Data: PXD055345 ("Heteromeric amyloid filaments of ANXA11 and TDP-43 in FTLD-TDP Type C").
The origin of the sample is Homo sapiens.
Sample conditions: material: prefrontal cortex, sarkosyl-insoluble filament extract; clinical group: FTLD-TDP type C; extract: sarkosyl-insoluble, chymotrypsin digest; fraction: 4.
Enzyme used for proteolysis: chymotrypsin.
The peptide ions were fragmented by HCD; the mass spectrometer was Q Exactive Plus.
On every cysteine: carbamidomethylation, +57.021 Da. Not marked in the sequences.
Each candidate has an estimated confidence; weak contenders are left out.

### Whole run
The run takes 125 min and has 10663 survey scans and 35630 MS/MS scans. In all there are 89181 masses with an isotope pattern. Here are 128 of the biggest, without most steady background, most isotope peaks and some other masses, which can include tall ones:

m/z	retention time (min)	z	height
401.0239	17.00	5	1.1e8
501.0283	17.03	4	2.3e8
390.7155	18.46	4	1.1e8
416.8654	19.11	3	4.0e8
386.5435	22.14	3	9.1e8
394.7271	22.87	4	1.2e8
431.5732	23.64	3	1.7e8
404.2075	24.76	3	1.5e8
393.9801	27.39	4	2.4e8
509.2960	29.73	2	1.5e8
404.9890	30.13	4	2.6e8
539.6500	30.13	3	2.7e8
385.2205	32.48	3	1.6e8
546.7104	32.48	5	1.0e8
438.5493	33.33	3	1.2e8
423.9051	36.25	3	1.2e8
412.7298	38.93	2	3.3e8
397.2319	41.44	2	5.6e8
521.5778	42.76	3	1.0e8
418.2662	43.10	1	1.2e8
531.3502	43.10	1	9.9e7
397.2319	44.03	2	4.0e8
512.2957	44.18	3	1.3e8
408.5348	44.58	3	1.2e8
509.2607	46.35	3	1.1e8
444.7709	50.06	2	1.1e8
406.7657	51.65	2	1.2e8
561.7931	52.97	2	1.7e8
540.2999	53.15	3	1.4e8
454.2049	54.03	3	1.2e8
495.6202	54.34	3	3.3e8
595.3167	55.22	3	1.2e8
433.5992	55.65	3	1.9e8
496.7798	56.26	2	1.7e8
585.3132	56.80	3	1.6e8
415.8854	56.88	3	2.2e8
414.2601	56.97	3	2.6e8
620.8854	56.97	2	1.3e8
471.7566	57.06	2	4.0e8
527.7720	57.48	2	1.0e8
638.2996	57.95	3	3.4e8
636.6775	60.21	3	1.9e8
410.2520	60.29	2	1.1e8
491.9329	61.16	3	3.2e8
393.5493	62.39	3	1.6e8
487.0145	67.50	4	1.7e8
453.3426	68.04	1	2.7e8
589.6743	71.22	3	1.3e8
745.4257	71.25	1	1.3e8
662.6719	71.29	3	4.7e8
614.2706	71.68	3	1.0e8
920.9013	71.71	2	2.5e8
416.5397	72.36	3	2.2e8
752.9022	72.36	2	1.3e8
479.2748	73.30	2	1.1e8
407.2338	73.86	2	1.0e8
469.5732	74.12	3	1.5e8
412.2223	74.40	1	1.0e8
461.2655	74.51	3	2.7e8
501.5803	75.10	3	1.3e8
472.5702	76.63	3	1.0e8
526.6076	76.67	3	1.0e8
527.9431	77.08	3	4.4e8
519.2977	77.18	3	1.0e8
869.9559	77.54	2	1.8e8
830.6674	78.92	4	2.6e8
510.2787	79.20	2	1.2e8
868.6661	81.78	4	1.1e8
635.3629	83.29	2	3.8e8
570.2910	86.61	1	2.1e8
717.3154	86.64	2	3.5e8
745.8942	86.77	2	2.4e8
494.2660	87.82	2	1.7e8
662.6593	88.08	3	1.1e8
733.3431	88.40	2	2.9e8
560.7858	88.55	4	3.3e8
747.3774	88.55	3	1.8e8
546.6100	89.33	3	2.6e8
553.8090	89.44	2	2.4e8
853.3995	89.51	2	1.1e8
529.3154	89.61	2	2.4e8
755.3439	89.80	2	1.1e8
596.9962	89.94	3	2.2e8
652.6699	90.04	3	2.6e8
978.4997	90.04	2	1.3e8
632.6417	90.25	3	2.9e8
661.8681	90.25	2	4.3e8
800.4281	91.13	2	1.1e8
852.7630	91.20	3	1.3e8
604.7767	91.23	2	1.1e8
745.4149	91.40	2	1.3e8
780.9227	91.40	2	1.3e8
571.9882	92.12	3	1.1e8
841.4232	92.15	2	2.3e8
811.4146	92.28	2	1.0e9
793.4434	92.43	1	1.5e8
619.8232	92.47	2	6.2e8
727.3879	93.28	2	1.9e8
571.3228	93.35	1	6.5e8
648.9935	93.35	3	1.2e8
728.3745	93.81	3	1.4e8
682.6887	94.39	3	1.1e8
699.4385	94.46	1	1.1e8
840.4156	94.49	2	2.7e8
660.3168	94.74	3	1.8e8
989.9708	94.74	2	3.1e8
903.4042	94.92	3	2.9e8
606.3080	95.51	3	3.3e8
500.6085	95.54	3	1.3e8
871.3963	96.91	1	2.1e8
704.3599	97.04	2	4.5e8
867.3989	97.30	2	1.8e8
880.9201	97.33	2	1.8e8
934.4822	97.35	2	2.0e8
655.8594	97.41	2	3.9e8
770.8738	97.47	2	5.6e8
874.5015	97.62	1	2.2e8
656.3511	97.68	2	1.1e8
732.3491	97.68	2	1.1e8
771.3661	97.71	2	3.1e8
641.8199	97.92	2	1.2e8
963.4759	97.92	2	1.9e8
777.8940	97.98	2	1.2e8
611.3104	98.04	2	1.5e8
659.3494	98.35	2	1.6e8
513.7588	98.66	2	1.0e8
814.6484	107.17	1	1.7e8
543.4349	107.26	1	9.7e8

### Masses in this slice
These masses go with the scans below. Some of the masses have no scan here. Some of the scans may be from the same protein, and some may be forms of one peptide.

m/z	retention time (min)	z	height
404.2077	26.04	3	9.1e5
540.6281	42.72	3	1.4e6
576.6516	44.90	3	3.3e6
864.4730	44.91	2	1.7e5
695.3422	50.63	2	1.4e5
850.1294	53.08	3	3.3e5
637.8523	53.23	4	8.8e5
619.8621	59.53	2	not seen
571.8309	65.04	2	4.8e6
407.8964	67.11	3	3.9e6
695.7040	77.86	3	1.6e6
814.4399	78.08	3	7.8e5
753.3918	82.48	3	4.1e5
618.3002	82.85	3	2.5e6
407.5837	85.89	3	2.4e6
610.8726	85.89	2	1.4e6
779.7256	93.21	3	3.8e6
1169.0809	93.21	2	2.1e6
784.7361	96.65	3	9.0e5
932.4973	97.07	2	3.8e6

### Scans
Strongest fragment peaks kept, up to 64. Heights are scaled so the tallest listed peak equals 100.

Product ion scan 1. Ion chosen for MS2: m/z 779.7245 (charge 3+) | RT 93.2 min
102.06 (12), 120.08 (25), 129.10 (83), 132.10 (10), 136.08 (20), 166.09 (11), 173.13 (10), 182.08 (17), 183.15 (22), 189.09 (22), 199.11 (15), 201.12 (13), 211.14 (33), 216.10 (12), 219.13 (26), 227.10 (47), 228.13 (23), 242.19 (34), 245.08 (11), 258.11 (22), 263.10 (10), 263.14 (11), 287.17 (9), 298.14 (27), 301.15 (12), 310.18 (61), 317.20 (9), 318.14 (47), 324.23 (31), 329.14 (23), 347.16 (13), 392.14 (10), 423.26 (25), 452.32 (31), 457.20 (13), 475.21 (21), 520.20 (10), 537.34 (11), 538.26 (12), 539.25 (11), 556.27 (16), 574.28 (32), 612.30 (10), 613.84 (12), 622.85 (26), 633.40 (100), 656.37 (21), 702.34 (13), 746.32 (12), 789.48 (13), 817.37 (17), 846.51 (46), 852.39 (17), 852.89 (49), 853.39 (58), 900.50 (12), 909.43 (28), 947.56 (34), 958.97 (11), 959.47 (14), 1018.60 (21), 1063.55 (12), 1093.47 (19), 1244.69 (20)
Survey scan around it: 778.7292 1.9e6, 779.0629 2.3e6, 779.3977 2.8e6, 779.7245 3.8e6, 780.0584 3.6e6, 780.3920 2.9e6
Possible sequences:
* SSTAQVQFDEPEATGGVPILKY (0.99)
From: Neural cell adhesion molecule 1 (NCAM1, P13591)
Explained peaks: 182.08 = y1, 310.18 = y2, 423.26 = y3, 633.40 = y5, 317.20 = y5²⁺, 789.48 = y7, 846.51 = y8, 947.56 = y9, 1018.60 = y10, 1244.69 = y12, 622.85 = y12²⁺, 347.16 = b4, 475.21 = b5, 574.28 = b6, 702.34 = b7, 1093.47 = b10, 613.84 = y12-H2O²⁺, 258.11 = b3-H2O, 329.14 = b4-H2O, 457.20 = b5-H2O, 556.27 = b6-H2O, 183.15 = internal PI-CO, 189.09 = internal ST, 199.11 = internal EP-CO, 211.14 = internal PI, 216.10 = internal TGG, 227.10 = internal EP, 228.13 = internal QV, 242.19 = internal LK, 245.08 = internal DE, 263.10 = internal FD, 298.14 = internal PEA, 301.15 = internal TAQ, 324.23 = internal PIL, 392.14 = internal FDE, 452.32 = internal PILK, 520.20 = internal QFDE, 102.06 = immonium E, 120.08 = immonium F, 136.08 = immonium Y

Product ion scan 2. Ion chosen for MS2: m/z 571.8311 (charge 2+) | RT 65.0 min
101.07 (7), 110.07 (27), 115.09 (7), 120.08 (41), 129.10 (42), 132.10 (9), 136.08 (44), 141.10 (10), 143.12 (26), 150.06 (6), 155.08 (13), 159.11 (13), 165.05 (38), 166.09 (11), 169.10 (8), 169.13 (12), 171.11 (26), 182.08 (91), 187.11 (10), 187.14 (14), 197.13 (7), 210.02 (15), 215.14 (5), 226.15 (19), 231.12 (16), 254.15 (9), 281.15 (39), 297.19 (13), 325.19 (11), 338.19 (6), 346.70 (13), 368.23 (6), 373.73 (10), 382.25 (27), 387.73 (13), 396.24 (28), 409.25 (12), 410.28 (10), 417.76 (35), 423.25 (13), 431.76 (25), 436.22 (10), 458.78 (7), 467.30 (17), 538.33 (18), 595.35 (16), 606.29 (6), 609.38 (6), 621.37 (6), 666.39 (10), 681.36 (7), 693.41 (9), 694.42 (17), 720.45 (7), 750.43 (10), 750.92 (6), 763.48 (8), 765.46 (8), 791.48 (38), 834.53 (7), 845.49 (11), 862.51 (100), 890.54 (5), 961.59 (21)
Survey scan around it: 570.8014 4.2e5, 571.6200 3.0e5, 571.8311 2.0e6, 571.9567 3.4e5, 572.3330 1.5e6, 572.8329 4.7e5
Possible sequences:
* APKLQGPVAVY (0.99)
From: Neural cell adhesion molecule 1 (NCAM1, P13591)
Explained peaks: 182.08 = y1, 281.15 = y2, 169.10 = b2, 297.19 = b3, 410.28 = b4, 538.33 = b5, 595.35 = b6, 346.70 = b7²⁺, 791.48 = b8, 396.24 = b8²⁺, 862.51 = b9, 431.76 = b9²⁺, 961.59 = b10, 387.73 = b8-NH3²⁺, 845.49 = b9-NH3, 141.10 = a2, 763.48 = a8, 143.12 = internal VA-CO, 155.08 = internal GP, 169.13 = internal PV-CO, 171.11 = internal VA, 197.13 = internal PV, 226.15 = internal PK, 254.15 = internal GPV, 325.19 = internal GPVA, 467.30 = internal PKLQ, 621.37 = internal PKLQGP, 101.07 = immonium Q, 136.08 = immonium Y

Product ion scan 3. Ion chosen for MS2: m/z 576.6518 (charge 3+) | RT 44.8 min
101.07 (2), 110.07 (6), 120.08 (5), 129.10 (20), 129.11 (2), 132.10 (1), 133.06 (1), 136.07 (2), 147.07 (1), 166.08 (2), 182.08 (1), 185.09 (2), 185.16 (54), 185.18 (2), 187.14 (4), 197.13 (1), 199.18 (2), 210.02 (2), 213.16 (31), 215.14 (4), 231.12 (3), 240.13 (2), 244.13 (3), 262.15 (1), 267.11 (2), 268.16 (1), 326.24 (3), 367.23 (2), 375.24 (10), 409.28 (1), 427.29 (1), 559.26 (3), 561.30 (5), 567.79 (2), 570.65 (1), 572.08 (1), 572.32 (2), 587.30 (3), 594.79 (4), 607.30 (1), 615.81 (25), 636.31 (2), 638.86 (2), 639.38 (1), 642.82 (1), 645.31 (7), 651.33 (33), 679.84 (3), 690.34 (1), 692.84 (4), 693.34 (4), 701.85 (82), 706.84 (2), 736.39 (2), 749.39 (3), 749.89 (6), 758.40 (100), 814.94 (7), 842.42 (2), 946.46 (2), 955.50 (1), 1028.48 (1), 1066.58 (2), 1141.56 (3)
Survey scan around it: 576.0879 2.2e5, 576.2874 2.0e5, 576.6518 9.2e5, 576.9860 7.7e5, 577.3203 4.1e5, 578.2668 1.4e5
Possible sequences:
* VIITAGARQQEGESRL (0.99)
From: L-lactate dehydrogenase A chain (LDHA, P00338)
Explained peaks: 132.10 = y1, 375.24 = y3, 561.30 = y5, 690.34 = y6, 946.46 = y8, 587.30 = y10²⁺, 615.81 = y11²⁺, 651.33 = y12²⁺, 701.85 = y13²⁺, 758.40 = y14²⁺, 814.94 = y15²⁺, 213.16 = b2, 326.24 = b3, 427.29 = b4, 244.13 = y4-NH3²⁺, 607.30 = y11-NH3²⁺, 642.82 = y12-NH3²⁺, 692.84 = y13-H2O²⁺, 693.34 = y13-NH3²⁺, 749.39 = y14-H2O²⁺, 749.89 = y14-NH3²⁺, 409.28 = b4-H2O, 185.16 = a2, 570.65 = precursor-H2O³⁺, 187.14 = internal IT-CO, 197.13 = internal IT-H2O, 215.14 = internal IT, 101.07 = immonium Q

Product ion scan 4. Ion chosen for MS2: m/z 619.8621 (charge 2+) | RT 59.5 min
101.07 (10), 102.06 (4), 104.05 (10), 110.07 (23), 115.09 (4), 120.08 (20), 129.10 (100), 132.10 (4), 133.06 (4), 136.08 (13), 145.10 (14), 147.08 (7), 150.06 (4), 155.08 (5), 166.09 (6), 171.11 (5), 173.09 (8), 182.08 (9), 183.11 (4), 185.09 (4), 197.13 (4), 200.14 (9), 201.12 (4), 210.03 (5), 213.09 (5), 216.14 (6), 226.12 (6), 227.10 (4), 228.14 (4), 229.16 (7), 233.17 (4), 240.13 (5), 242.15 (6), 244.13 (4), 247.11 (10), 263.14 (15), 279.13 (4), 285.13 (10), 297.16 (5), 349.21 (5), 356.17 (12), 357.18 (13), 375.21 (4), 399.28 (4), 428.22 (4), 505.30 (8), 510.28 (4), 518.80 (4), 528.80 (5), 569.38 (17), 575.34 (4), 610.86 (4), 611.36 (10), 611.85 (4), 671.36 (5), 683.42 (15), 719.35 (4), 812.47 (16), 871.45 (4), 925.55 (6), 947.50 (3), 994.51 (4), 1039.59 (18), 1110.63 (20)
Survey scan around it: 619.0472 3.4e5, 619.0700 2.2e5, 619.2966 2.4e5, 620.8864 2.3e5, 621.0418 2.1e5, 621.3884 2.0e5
Possible sequences:
* KANLENPIRLA (0.99)
From: Pyruvate dehydrogenase protein X component, mitochondrial (PDHX, O00330)
Explained peaks: 569.38 = y5, 683.42 = y6, 812.47 = y7, 925.55 = y8, 1039.59 = y9, 1110.63 = y10, 200.14 = b2, 518.80 = b9²⁺, 575.34 = b10²⁺, 183.11 = b2-NH3, 297.16 = b3-NH3, 375.21 = b7-H2O²⁺, 510.28 = b9-NH3²⁺, 610.86 = precursor-H2O²⁺, 611.36 = precursor-NH3²⁺, 357.18 = internal NLE, 428.22 = internal ANLE, 102.06 = immonium E

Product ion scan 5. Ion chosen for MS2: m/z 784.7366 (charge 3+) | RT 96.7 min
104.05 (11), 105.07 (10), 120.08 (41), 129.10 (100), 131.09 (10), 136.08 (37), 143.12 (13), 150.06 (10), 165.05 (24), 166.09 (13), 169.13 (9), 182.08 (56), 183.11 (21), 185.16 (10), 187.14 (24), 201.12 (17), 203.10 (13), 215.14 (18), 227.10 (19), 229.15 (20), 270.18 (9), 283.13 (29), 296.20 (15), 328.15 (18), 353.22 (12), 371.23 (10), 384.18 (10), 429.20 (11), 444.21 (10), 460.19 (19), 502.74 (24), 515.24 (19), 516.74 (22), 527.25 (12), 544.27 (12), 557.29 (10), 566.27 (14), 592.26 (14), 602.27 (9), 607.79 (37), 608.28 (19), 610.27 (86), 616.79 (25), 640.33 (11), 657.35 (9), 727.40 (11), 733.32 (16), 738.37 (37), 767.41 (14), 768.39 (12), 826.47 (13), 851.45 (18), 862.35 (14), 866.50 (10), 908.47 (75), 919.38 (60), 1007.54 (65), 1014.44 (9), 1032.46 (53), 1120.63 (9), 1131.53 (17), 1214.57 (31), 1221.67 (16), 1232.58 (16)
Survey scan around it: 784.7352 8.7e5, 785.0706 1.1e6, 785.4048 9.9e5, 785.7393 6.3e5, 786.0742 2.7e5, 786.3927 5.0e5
Possible sequences:
* DAKEASMEGIVTIVGLKPETTY (0.99)
From: Neural cell adhesion molecule 1 (NCAM1, P13591)
Explained peaks: 182.08 = y1, 283.13 = y2, 384.18 = y3, 610.27 = y5, 738.37 = y6, 851.45 = y7, 908.47 = y8, 1007.54 = y9, 1221.67 = y11, 444.21 = b4, 515.24 = b5, 733.32 = b7, 862.35 = b8, 919.38 = b9, 460.19 = b9²⁺, 1032.46 = b10, 516.74 = b10²⁺, 1131.53 = b11, 566.27 = b11²⁺, 1232.58 = b12, 616.79 = b12²⁺, 592.26 = y5-H2O, 1214.57 = b12-H2O, 607.79 = b12-H2O²⁺, 608.28 = b12-NH3²⁺, 183.11 = internal VT-H2O, 187.14 = internal TI-CO, 201.12 = internal VT, 203.10 = internal TT, 215.14 = internal TI, 227.10 = internal PE, 270.18 = internal GIV, 328.15 = internal PET, 371.23 = internal GIVT, 429.20 = internal PETT, 104.05 = immonium M, 136.08 = immonium Y

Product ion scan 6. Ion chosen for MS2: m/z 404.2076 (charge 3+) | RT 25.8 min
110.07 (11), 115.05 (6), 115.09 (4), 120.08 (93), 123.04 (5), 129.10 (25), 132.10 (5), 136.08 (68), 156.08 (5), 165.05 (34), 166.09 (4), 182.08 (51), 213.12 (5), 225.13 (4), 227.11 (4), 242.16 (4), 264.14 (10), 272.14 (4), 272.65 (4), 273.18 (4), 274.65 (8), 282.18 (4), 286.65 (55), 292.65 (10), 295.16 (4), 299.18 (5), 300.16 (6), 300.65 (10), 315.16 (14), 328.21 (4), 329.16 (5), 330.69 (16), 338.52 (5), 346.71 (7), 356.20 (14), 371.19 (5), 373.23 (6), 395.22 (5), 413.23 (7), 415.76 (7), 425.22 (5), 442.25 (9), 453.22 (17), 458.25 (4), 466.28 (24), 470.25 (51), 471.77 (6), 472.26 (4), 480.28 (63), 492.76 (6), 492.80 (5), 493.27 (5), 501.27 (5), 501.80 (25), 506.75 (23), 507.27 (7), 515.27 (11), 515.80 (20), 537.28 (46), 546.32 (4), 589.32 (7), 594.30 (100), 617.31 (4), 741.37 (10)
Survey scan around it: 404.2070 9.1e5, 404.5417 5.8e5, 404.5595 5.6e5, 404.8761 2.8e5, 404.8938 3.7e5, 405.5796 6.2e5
Possible sequences: no reliable match

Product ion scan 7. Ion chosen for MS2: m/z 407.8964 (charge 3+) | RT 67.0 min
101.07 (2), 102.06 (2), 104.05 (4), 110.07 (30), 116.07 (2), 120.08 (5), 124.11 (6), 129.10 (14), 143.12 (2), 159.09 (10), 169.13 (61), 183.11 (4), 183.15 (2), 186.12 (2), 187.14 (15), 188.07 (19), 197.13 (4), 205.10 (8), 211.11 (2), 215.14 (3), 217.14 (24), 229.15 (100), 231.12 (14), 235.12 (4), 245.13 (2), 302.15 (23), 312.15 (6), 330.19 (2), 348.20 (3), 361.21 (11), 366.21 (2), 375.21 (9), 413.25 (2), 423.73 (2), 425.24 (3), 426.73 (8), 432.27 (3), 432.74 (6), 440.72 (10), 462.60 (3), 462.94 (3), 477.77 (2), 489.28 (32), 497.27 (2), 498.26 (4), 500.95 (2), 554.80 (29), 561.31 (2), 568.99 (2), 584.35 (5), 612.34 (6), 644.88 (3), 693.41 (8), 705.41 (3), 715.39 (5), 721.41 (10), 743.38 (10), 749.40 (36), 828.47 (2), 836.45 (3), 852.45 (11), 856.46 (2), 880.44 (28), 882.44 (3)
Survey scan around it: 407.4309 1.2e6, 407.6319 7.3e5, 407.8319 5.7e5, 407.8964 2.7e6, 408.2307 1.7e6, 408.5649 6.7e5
Possible sequences:
* LMGERLGVHPL (0.99)
From: L-lactate dehydrogenase A chain (LDHA, P00338)
Explained peaks: 229.15 = y2, 366.21 = y3, 489.28 = y9²⁺, 554.80 = y10²⁺, 245.13 = b2, 302.15 = b3, 856.46 = b8, 497.27 = b9²⁺, 348.20 = y3-H2O, 217.14 = a2, 828.47 = a8, 102.06 = immonium E, 104.05 = immonium M, 110.07 = immonium H

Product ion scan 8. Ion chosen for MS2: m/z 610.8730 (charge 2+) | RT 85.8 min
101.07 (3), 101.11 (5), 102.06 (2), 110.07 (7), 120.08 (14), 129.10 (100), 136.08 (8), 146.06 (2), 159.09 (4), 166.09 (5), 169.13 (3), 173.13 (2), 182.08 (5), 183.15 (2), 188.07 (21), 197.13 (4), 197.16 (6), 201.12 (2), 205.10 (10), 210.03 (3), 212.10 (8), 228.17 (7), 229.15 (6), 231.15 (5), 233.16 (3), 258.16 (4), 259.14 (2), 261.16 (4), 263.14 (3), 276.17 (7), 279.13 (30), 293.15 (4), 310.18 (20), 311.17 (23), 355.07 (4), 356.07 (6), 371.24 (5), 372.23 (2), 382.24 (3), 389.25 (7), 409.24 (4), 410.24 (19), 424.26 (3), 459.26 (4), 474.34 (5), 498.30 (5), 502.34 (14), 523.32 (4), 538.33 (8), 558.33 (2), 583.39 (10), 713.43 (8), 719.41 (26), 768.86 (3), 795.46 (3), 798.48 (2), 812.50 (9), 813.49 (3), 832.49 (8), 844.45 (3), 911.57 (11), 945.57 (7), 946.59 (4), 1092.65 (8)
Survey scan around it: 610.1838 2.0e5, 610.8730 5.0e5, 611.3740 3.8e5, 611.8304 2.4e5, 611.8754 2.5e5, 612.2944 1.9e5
Possible sequences:
* KFIIPNVVKY (0.99)
From: L-lactate dehydrogenase A chain (LDHA, P00338)
Explained peaks: 182.08 = y1, 310.18 = y2, 409.24 = y3, 719.41 = y6, 832.49 = y7, 945.57 = y8, 1092.65 = y9, 276.17 = b2, 389.25 = b3, 502.34 = b4, 713.43 = b6, 812.50 = b7, 911.57 = b8, 293.15 = y2-NH3, 258.16 = b2-H2O, 259.14 = b2-NH3, 371.24 = b3-H2O, 372.23 = b3-NH3, 101.11 = a1, 474.34 = a4, 311.17 = internal PNV, 410.24 = internal PNVV, 424.26 = internal IPNV, 538.33 = internal PNVVK, 120.08 = immonium F, 136.08 = immonium Y

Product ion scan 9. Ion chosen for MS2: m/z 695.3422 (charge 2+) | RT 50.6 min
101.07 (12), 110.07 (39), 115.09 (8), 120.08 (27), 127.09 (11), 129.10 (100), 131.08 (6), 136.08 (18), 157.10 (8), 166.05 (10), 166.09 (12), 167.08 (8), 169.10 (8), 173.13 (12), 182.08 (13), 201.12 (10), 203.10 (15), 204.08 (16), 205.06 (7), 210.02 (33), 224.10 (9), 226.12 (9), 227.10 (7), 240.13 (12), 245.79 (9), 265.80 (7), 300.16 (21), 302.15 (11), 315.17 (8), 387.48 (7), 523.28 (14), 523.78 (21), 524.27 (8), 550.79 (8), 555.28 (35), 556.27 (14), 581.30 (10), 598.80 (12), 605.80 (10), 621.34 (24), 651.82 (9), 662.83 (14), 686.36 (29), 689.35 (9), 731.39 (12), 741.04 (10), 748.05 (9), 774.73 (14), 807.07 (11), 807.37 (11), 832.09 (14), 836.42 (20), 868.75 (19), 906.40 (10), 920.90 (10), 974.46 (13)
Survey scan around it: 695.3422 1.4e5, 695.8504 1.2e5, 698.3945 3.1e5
Possible sequences: none found

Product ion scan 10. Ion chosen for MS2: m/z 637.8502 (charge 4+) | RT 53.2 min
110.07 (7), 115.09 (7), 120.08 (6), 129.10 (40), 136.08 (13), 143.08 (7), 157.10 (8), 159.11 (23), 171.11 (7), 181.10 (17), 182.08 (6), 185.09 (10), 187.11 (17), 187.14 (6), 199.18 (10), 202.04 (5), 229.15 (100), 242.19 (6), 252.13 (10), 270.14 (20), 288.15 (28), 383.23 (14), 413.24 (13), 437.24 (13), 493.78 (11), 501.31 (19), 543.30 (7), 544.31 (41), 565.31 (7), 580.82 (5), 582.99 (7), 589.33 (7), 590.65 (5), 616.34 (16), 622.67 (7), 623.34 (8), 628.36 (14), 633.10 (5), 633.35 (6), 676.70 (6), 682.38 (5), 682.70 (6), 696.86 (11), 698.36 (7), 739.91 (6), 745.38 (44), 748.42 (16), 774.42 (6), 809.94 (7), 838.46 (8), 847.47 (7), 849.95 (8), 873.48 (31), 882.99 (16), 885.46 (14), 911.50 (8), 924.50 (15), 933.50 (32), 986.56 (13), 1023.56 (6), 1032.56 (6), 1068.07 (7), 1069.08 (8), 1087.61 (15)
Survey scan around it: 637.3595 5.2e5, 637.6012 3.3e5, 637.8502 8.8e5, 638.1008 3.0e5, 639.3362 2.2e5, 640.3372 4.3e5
Possible sequences:
* KQTGKITESRPTPAPTATPTAPSPL as its M+1 isotope (0.90)
From: Pyruvate dehydrogenase protein X component, mitochondrial (PDHX, O00330)
Explained peaks: 229.15 = y2, 413.24 = y4, 682.38 = y7, 565.31 = b10²⁺, 748.42 = b14²⁺, 847.47 = b16²⁺, 882.99 = b17²⁺, 933.50 = b18²⁺, 622.67 = b18³⁺, 1032.56 = b20²⁺, 1068.07 = b21²⁺, 120.08 = b2-H2O²⁺, 739.91 = b14-NH3²⁺, 838.46 = b16-H2O²⁺, 924.50 = b18-H2O²⁺, 1023.56 = b20-H2O²⁺, 633.10 = precursor-H2O⁴⁺, 633.35 = precursor-NH3⁴⁺, 252.13 = internal TPA-H2O, 270.14 = internal TPA

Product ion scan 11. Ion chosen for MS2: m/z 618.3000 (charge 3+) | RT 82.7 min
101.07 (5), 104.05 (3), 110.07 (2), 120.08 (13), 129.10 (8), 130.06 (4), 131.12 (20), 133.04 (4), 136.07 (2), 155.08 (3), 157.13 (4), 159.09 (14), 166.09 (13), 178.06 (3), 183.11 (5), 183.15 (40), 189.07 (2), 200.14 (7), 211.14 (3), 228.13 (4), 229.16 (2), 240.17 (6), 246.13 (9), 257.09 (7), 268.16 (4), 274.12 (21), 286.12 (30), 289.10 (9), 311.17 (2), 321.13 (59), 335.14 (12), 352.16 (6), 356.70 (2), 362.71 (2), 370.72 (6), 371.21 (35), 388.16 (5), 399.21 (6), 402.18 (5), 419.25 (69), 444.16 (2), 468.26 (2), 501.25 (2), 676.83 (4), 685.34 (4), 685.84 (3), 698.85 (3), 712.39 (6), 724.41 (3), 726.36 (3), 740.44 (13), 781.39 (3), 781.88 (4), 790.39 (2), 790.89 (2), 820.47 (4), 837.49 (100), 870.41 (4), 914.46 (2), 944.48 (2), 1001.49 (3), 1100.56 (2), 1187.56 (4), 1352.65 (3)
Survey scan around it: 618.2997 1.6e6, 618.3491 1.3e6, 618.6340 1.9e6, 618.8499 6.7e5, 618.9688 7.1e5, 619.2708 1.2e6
Possible sequences:
* LCQVAGDAKDKDISWF (0.90)
From: Neural cell adhesion molecule 1 (NCAM1, P13591)
Explained peaks: 166.09 = y1, 352.16 = y2, 1352.65 = y12, 676.83 = y12²⁺, 726.36 = y13²⁺, 790.39 = y14²⁺, 870.41 = y15²⁺, 274.12 = b2, 402.18 = b3, 501.25 = b4, 781.39 = y14-H2O²⁺, 781.88 = y14-NH3²⁺, 698.85 = b13-H2O²⁺, 246.13 = a2, 101.07 = immonium Q, 120.08 = immonium F, 133.04 = immonium C(cam), 159.09 = immonium W, 790.89 = y14²⁺ isotope
Likely also present: MGPIPPAVNARL, charge 2, m/z 618.35; its peaks: 189.07 = b2, 286.12 = b3, 399.21 = b4, 740.44 = y7, 837.49 = y8

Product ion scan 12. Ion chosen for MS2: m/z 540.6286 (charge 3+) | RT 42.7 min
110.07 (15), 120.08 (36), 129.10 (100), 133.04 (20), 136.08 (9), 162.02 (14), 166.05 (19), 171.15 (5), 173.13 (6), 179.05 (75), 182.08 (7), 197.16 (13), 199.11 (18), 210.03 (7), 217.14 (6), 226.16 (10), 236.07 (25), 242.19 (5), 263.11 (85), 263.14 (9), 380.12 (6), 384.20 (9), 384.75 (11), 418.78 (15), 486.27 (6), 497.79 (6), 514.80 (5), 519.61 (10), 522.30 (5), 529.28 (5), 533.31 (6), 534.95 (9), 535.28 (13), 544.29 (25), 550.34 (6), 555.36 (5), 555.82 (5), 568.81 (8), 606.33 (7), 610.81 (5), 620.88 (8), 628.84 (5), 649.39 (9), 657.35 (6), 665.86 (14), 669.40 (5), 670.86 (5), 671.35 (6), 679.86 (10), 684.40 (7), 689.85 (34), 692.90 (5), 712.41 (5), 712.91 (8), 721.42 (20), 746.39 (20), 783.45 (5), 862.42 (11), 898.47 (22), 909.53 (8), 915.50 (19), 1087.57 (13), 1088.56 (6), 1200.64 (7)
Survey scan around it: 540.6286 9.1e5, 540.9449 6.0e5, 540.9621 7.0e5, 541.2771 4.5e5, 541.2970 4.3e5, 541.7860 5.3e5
Possible sequences:
* KISGFPKNRVIGSGC (0.98)
From: L-lactate dehydrogenase A chain (LDHA, P00338) (or a close relative)
Explained peaks: 179.05 = y1, 236.07 = y2, 380.12 = y4, 862.42 = y8, 1087.57 = y10, 544.29 = y10²⁺, 689.85 = y13²⁺, 746.39 = y14²⁺, 242.19 = b2, 533.31 = b5, 514.80 = b9²⁺, 620.88 = b11²⁺, 649.39 = b12²⁺, 692.90 = b13²⁺, 721.42 = b14²⁺, 535.28 = y10-H2O²⁺, 555.82 = b10-NH3²⁺, 684.40 = b13-NH3²⁺, 712.41 = b14-H2O²⁺, 712.91 = b14-NH3²⁺, 534.95 = precursor-NH3³⁺, 120.08 = immonium F, 133.04 = immonium C(cam)

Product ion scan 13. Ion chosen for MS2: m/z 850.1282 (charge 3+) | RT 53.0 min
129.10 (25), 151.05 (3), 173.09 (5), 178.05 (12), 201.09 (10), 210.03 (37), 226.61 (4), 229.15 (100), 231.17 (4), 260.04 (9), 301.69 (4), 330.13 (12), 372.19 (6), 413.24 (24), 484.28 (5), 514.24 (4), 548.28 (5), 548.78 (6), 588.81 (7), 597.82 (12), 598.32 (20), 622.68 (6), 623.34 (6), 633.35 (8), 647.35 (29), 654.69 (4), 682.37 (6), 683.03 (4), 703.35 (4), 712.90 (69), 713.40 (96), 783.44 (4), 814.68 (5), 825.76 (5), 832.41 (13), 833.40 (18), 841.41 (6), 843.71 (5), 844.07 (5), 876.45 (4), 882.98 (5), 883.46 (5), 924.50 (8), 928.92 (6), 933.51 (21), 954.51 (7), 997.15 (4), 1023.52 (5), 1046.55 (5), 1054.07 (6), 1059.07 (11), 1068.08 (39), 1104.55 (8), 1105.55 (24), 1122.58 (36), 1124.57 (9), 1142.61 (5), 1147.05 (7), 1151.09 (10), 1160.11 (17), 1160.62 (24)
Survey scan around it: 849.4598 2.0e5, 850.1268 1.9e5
Possible sequences:
* KQTGKITESRPTPAPTATPTAPSPL as its M+1 isotope (0.90)
From: Pyruvate dehydrogenase protein X component, mitochondrial (PDHX, O00330)
Explained peaks: 229.15 = y2, 413.24 = y4, 484.28 = y5, 682.37 = y7, 712.90 = b13²⁺, 882.98 = b17²⁺, 933.51 = b18²⁺, 1068.08 = b21²⁺, 1160.11 = b23²⁺, 924.50 = b18-H2O²⁺, 1059.07 = b21-H2O²⁺, 713.40 = b13²⁺ isotope

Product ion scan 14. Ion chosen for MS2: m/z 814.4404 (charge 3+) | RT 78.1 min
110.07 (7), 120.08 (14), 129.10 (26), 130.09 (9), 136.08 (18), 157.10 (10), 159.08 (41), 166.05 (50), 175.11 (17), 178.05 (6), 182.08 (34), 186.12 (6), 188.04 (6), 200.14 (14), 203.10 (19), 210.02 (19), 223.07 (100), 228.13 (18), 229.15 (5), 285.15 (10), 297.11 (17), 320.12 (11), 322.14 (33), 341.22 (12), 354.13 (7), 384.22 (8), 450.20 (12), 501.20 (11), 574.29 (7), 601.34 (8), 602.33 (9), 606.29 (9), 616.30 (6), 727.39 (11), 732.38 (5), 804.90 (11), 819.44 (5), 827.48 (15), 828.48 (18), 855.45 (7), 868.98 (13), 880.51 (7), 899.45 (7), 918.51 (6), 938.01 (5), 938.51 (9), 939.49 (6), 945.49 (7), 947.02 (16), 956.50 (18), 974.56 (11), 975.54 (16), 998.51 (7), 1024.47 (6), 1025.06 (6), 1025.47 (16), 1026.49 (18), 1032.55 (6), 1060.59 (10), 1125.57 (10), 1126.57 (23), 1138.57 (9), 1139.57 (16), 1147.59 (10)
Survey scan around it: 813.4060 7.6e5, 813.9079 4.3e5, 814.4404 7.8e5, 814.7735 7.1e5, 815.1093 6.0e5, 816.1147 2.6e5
Possible sequences:
* NLLKEEQTPQNKITVVGVGAVGM(+15.99) (0.99)
From: L-lactate dehydrogenase A chain (LDHA, P00338)
Explained peaks: 166.05 = y1, 223.07 = y2, 322.14 = y3, 450.20 = y5, 606.29 = y7, 228.13 = b2, 341.22 = b3, 727.39 = b6, 855.45 = b7, 956.50 = b8, 819.44 = b14²⁺, 868.98 = b15²⁺, 918.51 = b16²⁺, 947.02 = b17²⁺, 1025.06 = b19²⁺, 1060.59 = b20²⁺, 159.08 = y2-CH4SO, 938.01 = b17-H2O²⁺, 200.14 = a2, 285.15 = internal GVGA, 938.51 = b17-H2O²⁺ isotope

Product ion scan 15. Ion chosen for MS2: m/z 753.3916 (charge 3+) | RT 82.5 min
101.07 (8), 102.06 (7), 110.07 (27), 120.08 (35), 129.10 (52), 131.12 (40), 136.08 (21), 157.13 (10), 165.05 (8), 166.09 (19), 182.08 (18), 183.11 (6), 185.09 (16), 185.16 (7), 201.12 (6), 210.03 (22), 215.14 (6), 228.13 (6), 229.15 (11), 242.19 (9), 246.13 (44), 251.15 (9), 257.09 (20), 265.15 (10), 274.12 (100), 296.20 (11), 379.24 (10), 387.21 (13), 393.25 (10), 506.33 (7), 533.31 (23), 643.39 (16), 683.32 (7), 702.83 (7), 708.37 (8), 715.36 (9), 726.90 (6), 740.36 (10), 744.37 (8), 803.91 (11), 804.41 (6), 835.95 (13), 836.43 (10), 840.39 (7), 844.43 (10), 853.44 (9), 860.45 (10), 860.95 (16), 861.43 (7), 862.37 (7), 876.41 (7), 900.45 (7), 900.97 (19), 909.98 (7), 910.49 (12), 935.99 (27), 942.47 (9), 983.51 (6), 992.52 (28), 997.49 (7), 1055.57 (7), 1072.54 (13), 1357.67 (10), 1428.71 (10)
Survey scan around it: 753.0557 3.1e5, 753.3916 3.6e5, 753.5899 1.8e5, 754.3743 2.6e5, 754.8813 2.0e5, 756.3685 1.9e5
Possible sequences:
* ICIAENKAGEQDATIHLKVF as its M+1 isotope (0.99)
From: Neural cell adhesion molecule 1 (NCAM1, P13591)
Explained peaks: 166.09 = y1, 265.15 = y2, 393.25 = y3, 506.33 = y4, 643.39 = y5, 835.95 = y15²⁺, 935.99 = y17²⁺, 992.52 = y18²⁺, 1072.54 = y19²⁺, 715.36 = y19³⁺, 274.12 = b2, 387.21 = b3, 900.45 = b8, 683.32 = b6-H2O, 246.13 = a2, 215.14 = internal TI, 242.19 = internal LK, 251.15 = internal IH, 379.24 = internal HLK, 101.07 = immonium Q, 102.06 = immonium E, 110.07 = immonium H, 120.08 = immonium F

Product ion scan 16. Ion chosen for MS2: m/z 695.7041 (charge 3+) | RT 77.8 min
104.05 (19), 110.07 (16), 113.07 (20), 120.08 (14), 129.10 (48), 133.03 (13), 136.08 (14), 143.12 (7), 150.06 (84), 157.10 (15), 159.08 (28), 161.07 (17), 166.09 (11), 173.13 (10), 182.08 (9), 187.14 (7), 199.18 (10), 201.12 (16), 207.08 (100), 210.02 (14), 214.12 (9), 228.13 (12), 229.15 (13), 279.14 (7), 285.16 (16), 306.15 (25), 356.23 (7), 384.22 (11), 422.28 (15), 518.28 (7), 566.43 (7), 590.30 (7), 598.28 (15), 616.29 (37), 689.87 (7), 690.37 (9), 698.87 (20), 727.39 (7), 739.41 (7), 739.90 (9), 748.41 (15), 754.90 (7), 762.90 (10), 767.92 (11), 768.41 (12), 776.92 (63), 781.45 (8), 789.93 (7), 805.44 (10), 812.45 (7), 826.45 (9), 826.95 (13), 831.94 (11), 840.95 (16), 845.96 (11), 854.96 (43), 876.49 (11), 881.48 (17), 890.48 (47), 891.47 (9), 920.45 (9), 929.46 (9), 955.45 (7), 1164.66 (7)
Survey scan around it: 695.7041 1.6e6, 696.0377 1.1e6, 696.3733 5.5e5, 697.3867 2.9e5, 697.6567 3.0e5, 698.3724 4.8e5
Possible sequences:
* KEEQTPQNKITVVGVGAVGM (0.99)
From: L-lactate dehydrogenase A chain (LDHA, P00338)
Explained peaks: 150.06 = y1, 207.08 = y2, 306.15 = y3, 616.29 = b5, 955.45 = b8, 698.87 = b12²⁺, 748.41 = b13²⁺, 776.92 = b14²⁺, 826.45 = b15²⁺, 854.96 = b16²⁺, 890.48 = b17²⁺, 840.95 = y17-H2O²⁺, 598.28 = b5-H2O, 689.87 = b12-H2O²⁺, 690.37 = b12-NH3²⁺, 739.41 = b13-H2O²⁺, 739.90 = b13-NH3²⁺, 767.92 = b14-H2O²⁺, 845.96 = b16-H2O²⁺, 881.48 = b17-H2O²⁺, 129.10 = internal VG-CO, 157.10 = internal VG, 173.13 = internal TV-CO, 201.12 = internal TV, 214.12 = internal GVG, 228.13 = internal VGA, 285.16 = internal GVGA, 104.05 = immonium M, 768.41 = b14-H2O²⁺ isotope, 826.95 = b15²⁺ isotope

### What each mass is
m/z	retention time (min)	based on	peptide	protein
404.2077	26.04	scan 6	unlabelled	-
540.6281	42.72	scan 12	KISGFPKNRVIGSGC	LDHA (or a close relative)
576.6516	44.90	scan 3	VIITAGARQQEGESRL	LDHA
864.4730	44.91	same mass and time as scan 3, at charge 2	VIITAGARQQEGESRL	LDHA
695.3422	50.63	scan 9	unlabelled	-
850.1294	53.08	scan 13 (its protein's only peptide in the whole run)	KQTGKITESRPTPAPTATPTAPSPL as its M+1 isotope	PDHX (rests on one peptide)
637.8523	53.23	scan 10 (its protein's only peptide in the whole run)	KQTGKITESRPTPAPTATPTAPSPL as its M+1 isotope	PDHX (rests on one peptide)
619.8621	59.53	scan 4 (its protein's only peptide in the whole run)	KANLENPIRLA	PDHX (rests on one peptide)
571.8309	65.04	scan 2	APKLQGPVAVY	NCAM1
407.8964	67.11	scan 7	LMGERLGVHPL	LDHA
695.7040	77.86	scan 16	KEEQTPQNKITVVGVGAVGM	LDHA
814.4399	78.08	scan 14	NLLKEEQTPQNKITVVGVGAVGM(+15.99)	LDHA
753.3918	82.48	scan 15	ICIAENKAGEQDATIHLKVF as its M+1 isotope	NCAM1
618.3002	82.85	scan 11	LCQVAGDAKDKDISWF	NCAM1
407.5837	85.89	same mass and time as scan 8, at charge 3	KFIIPNVVKY	LDHA
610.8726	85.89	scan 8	KFIIPNVVKY	LDHA
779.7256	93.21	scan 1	SSTAQVQFDEPEATGGVPILKY	NCAM1
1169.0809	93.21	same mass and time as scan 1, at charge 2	SSTAQVQFDEPEATGGVPILKY	NCAM1
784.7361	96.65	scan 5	DAKEASMEGIVTIVGLKPETTY	NCAM1
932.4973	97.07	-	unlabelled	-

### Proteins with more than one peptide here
- Scans 1, 2, 5, 11 and 15: 5 peptides of Neural cell adhesion molecule 1 (NCAM1, P13591). These scans cover residues 40-55, 286-305, 415-425, 522-543 and 561-582 of its 858 residues.
- Scans 3, 7, 8, 12, 14 and 16: 6 peptides of L-lactate dehydrogenase A chain (LDHA, P00338). These scans cover residues 11-33, 92-107, 118-127, 149-163 and 173-183 of its 332 residues. 1 of the peptides could also come from a close relative.
- Scans 4, 10 and 13: 2 peptides of Pyruvate dehydrogenase protein X component, mitochondrial (PDHX, O00330). These scans cover residues 223-247 and 491-501 of its 501 residues.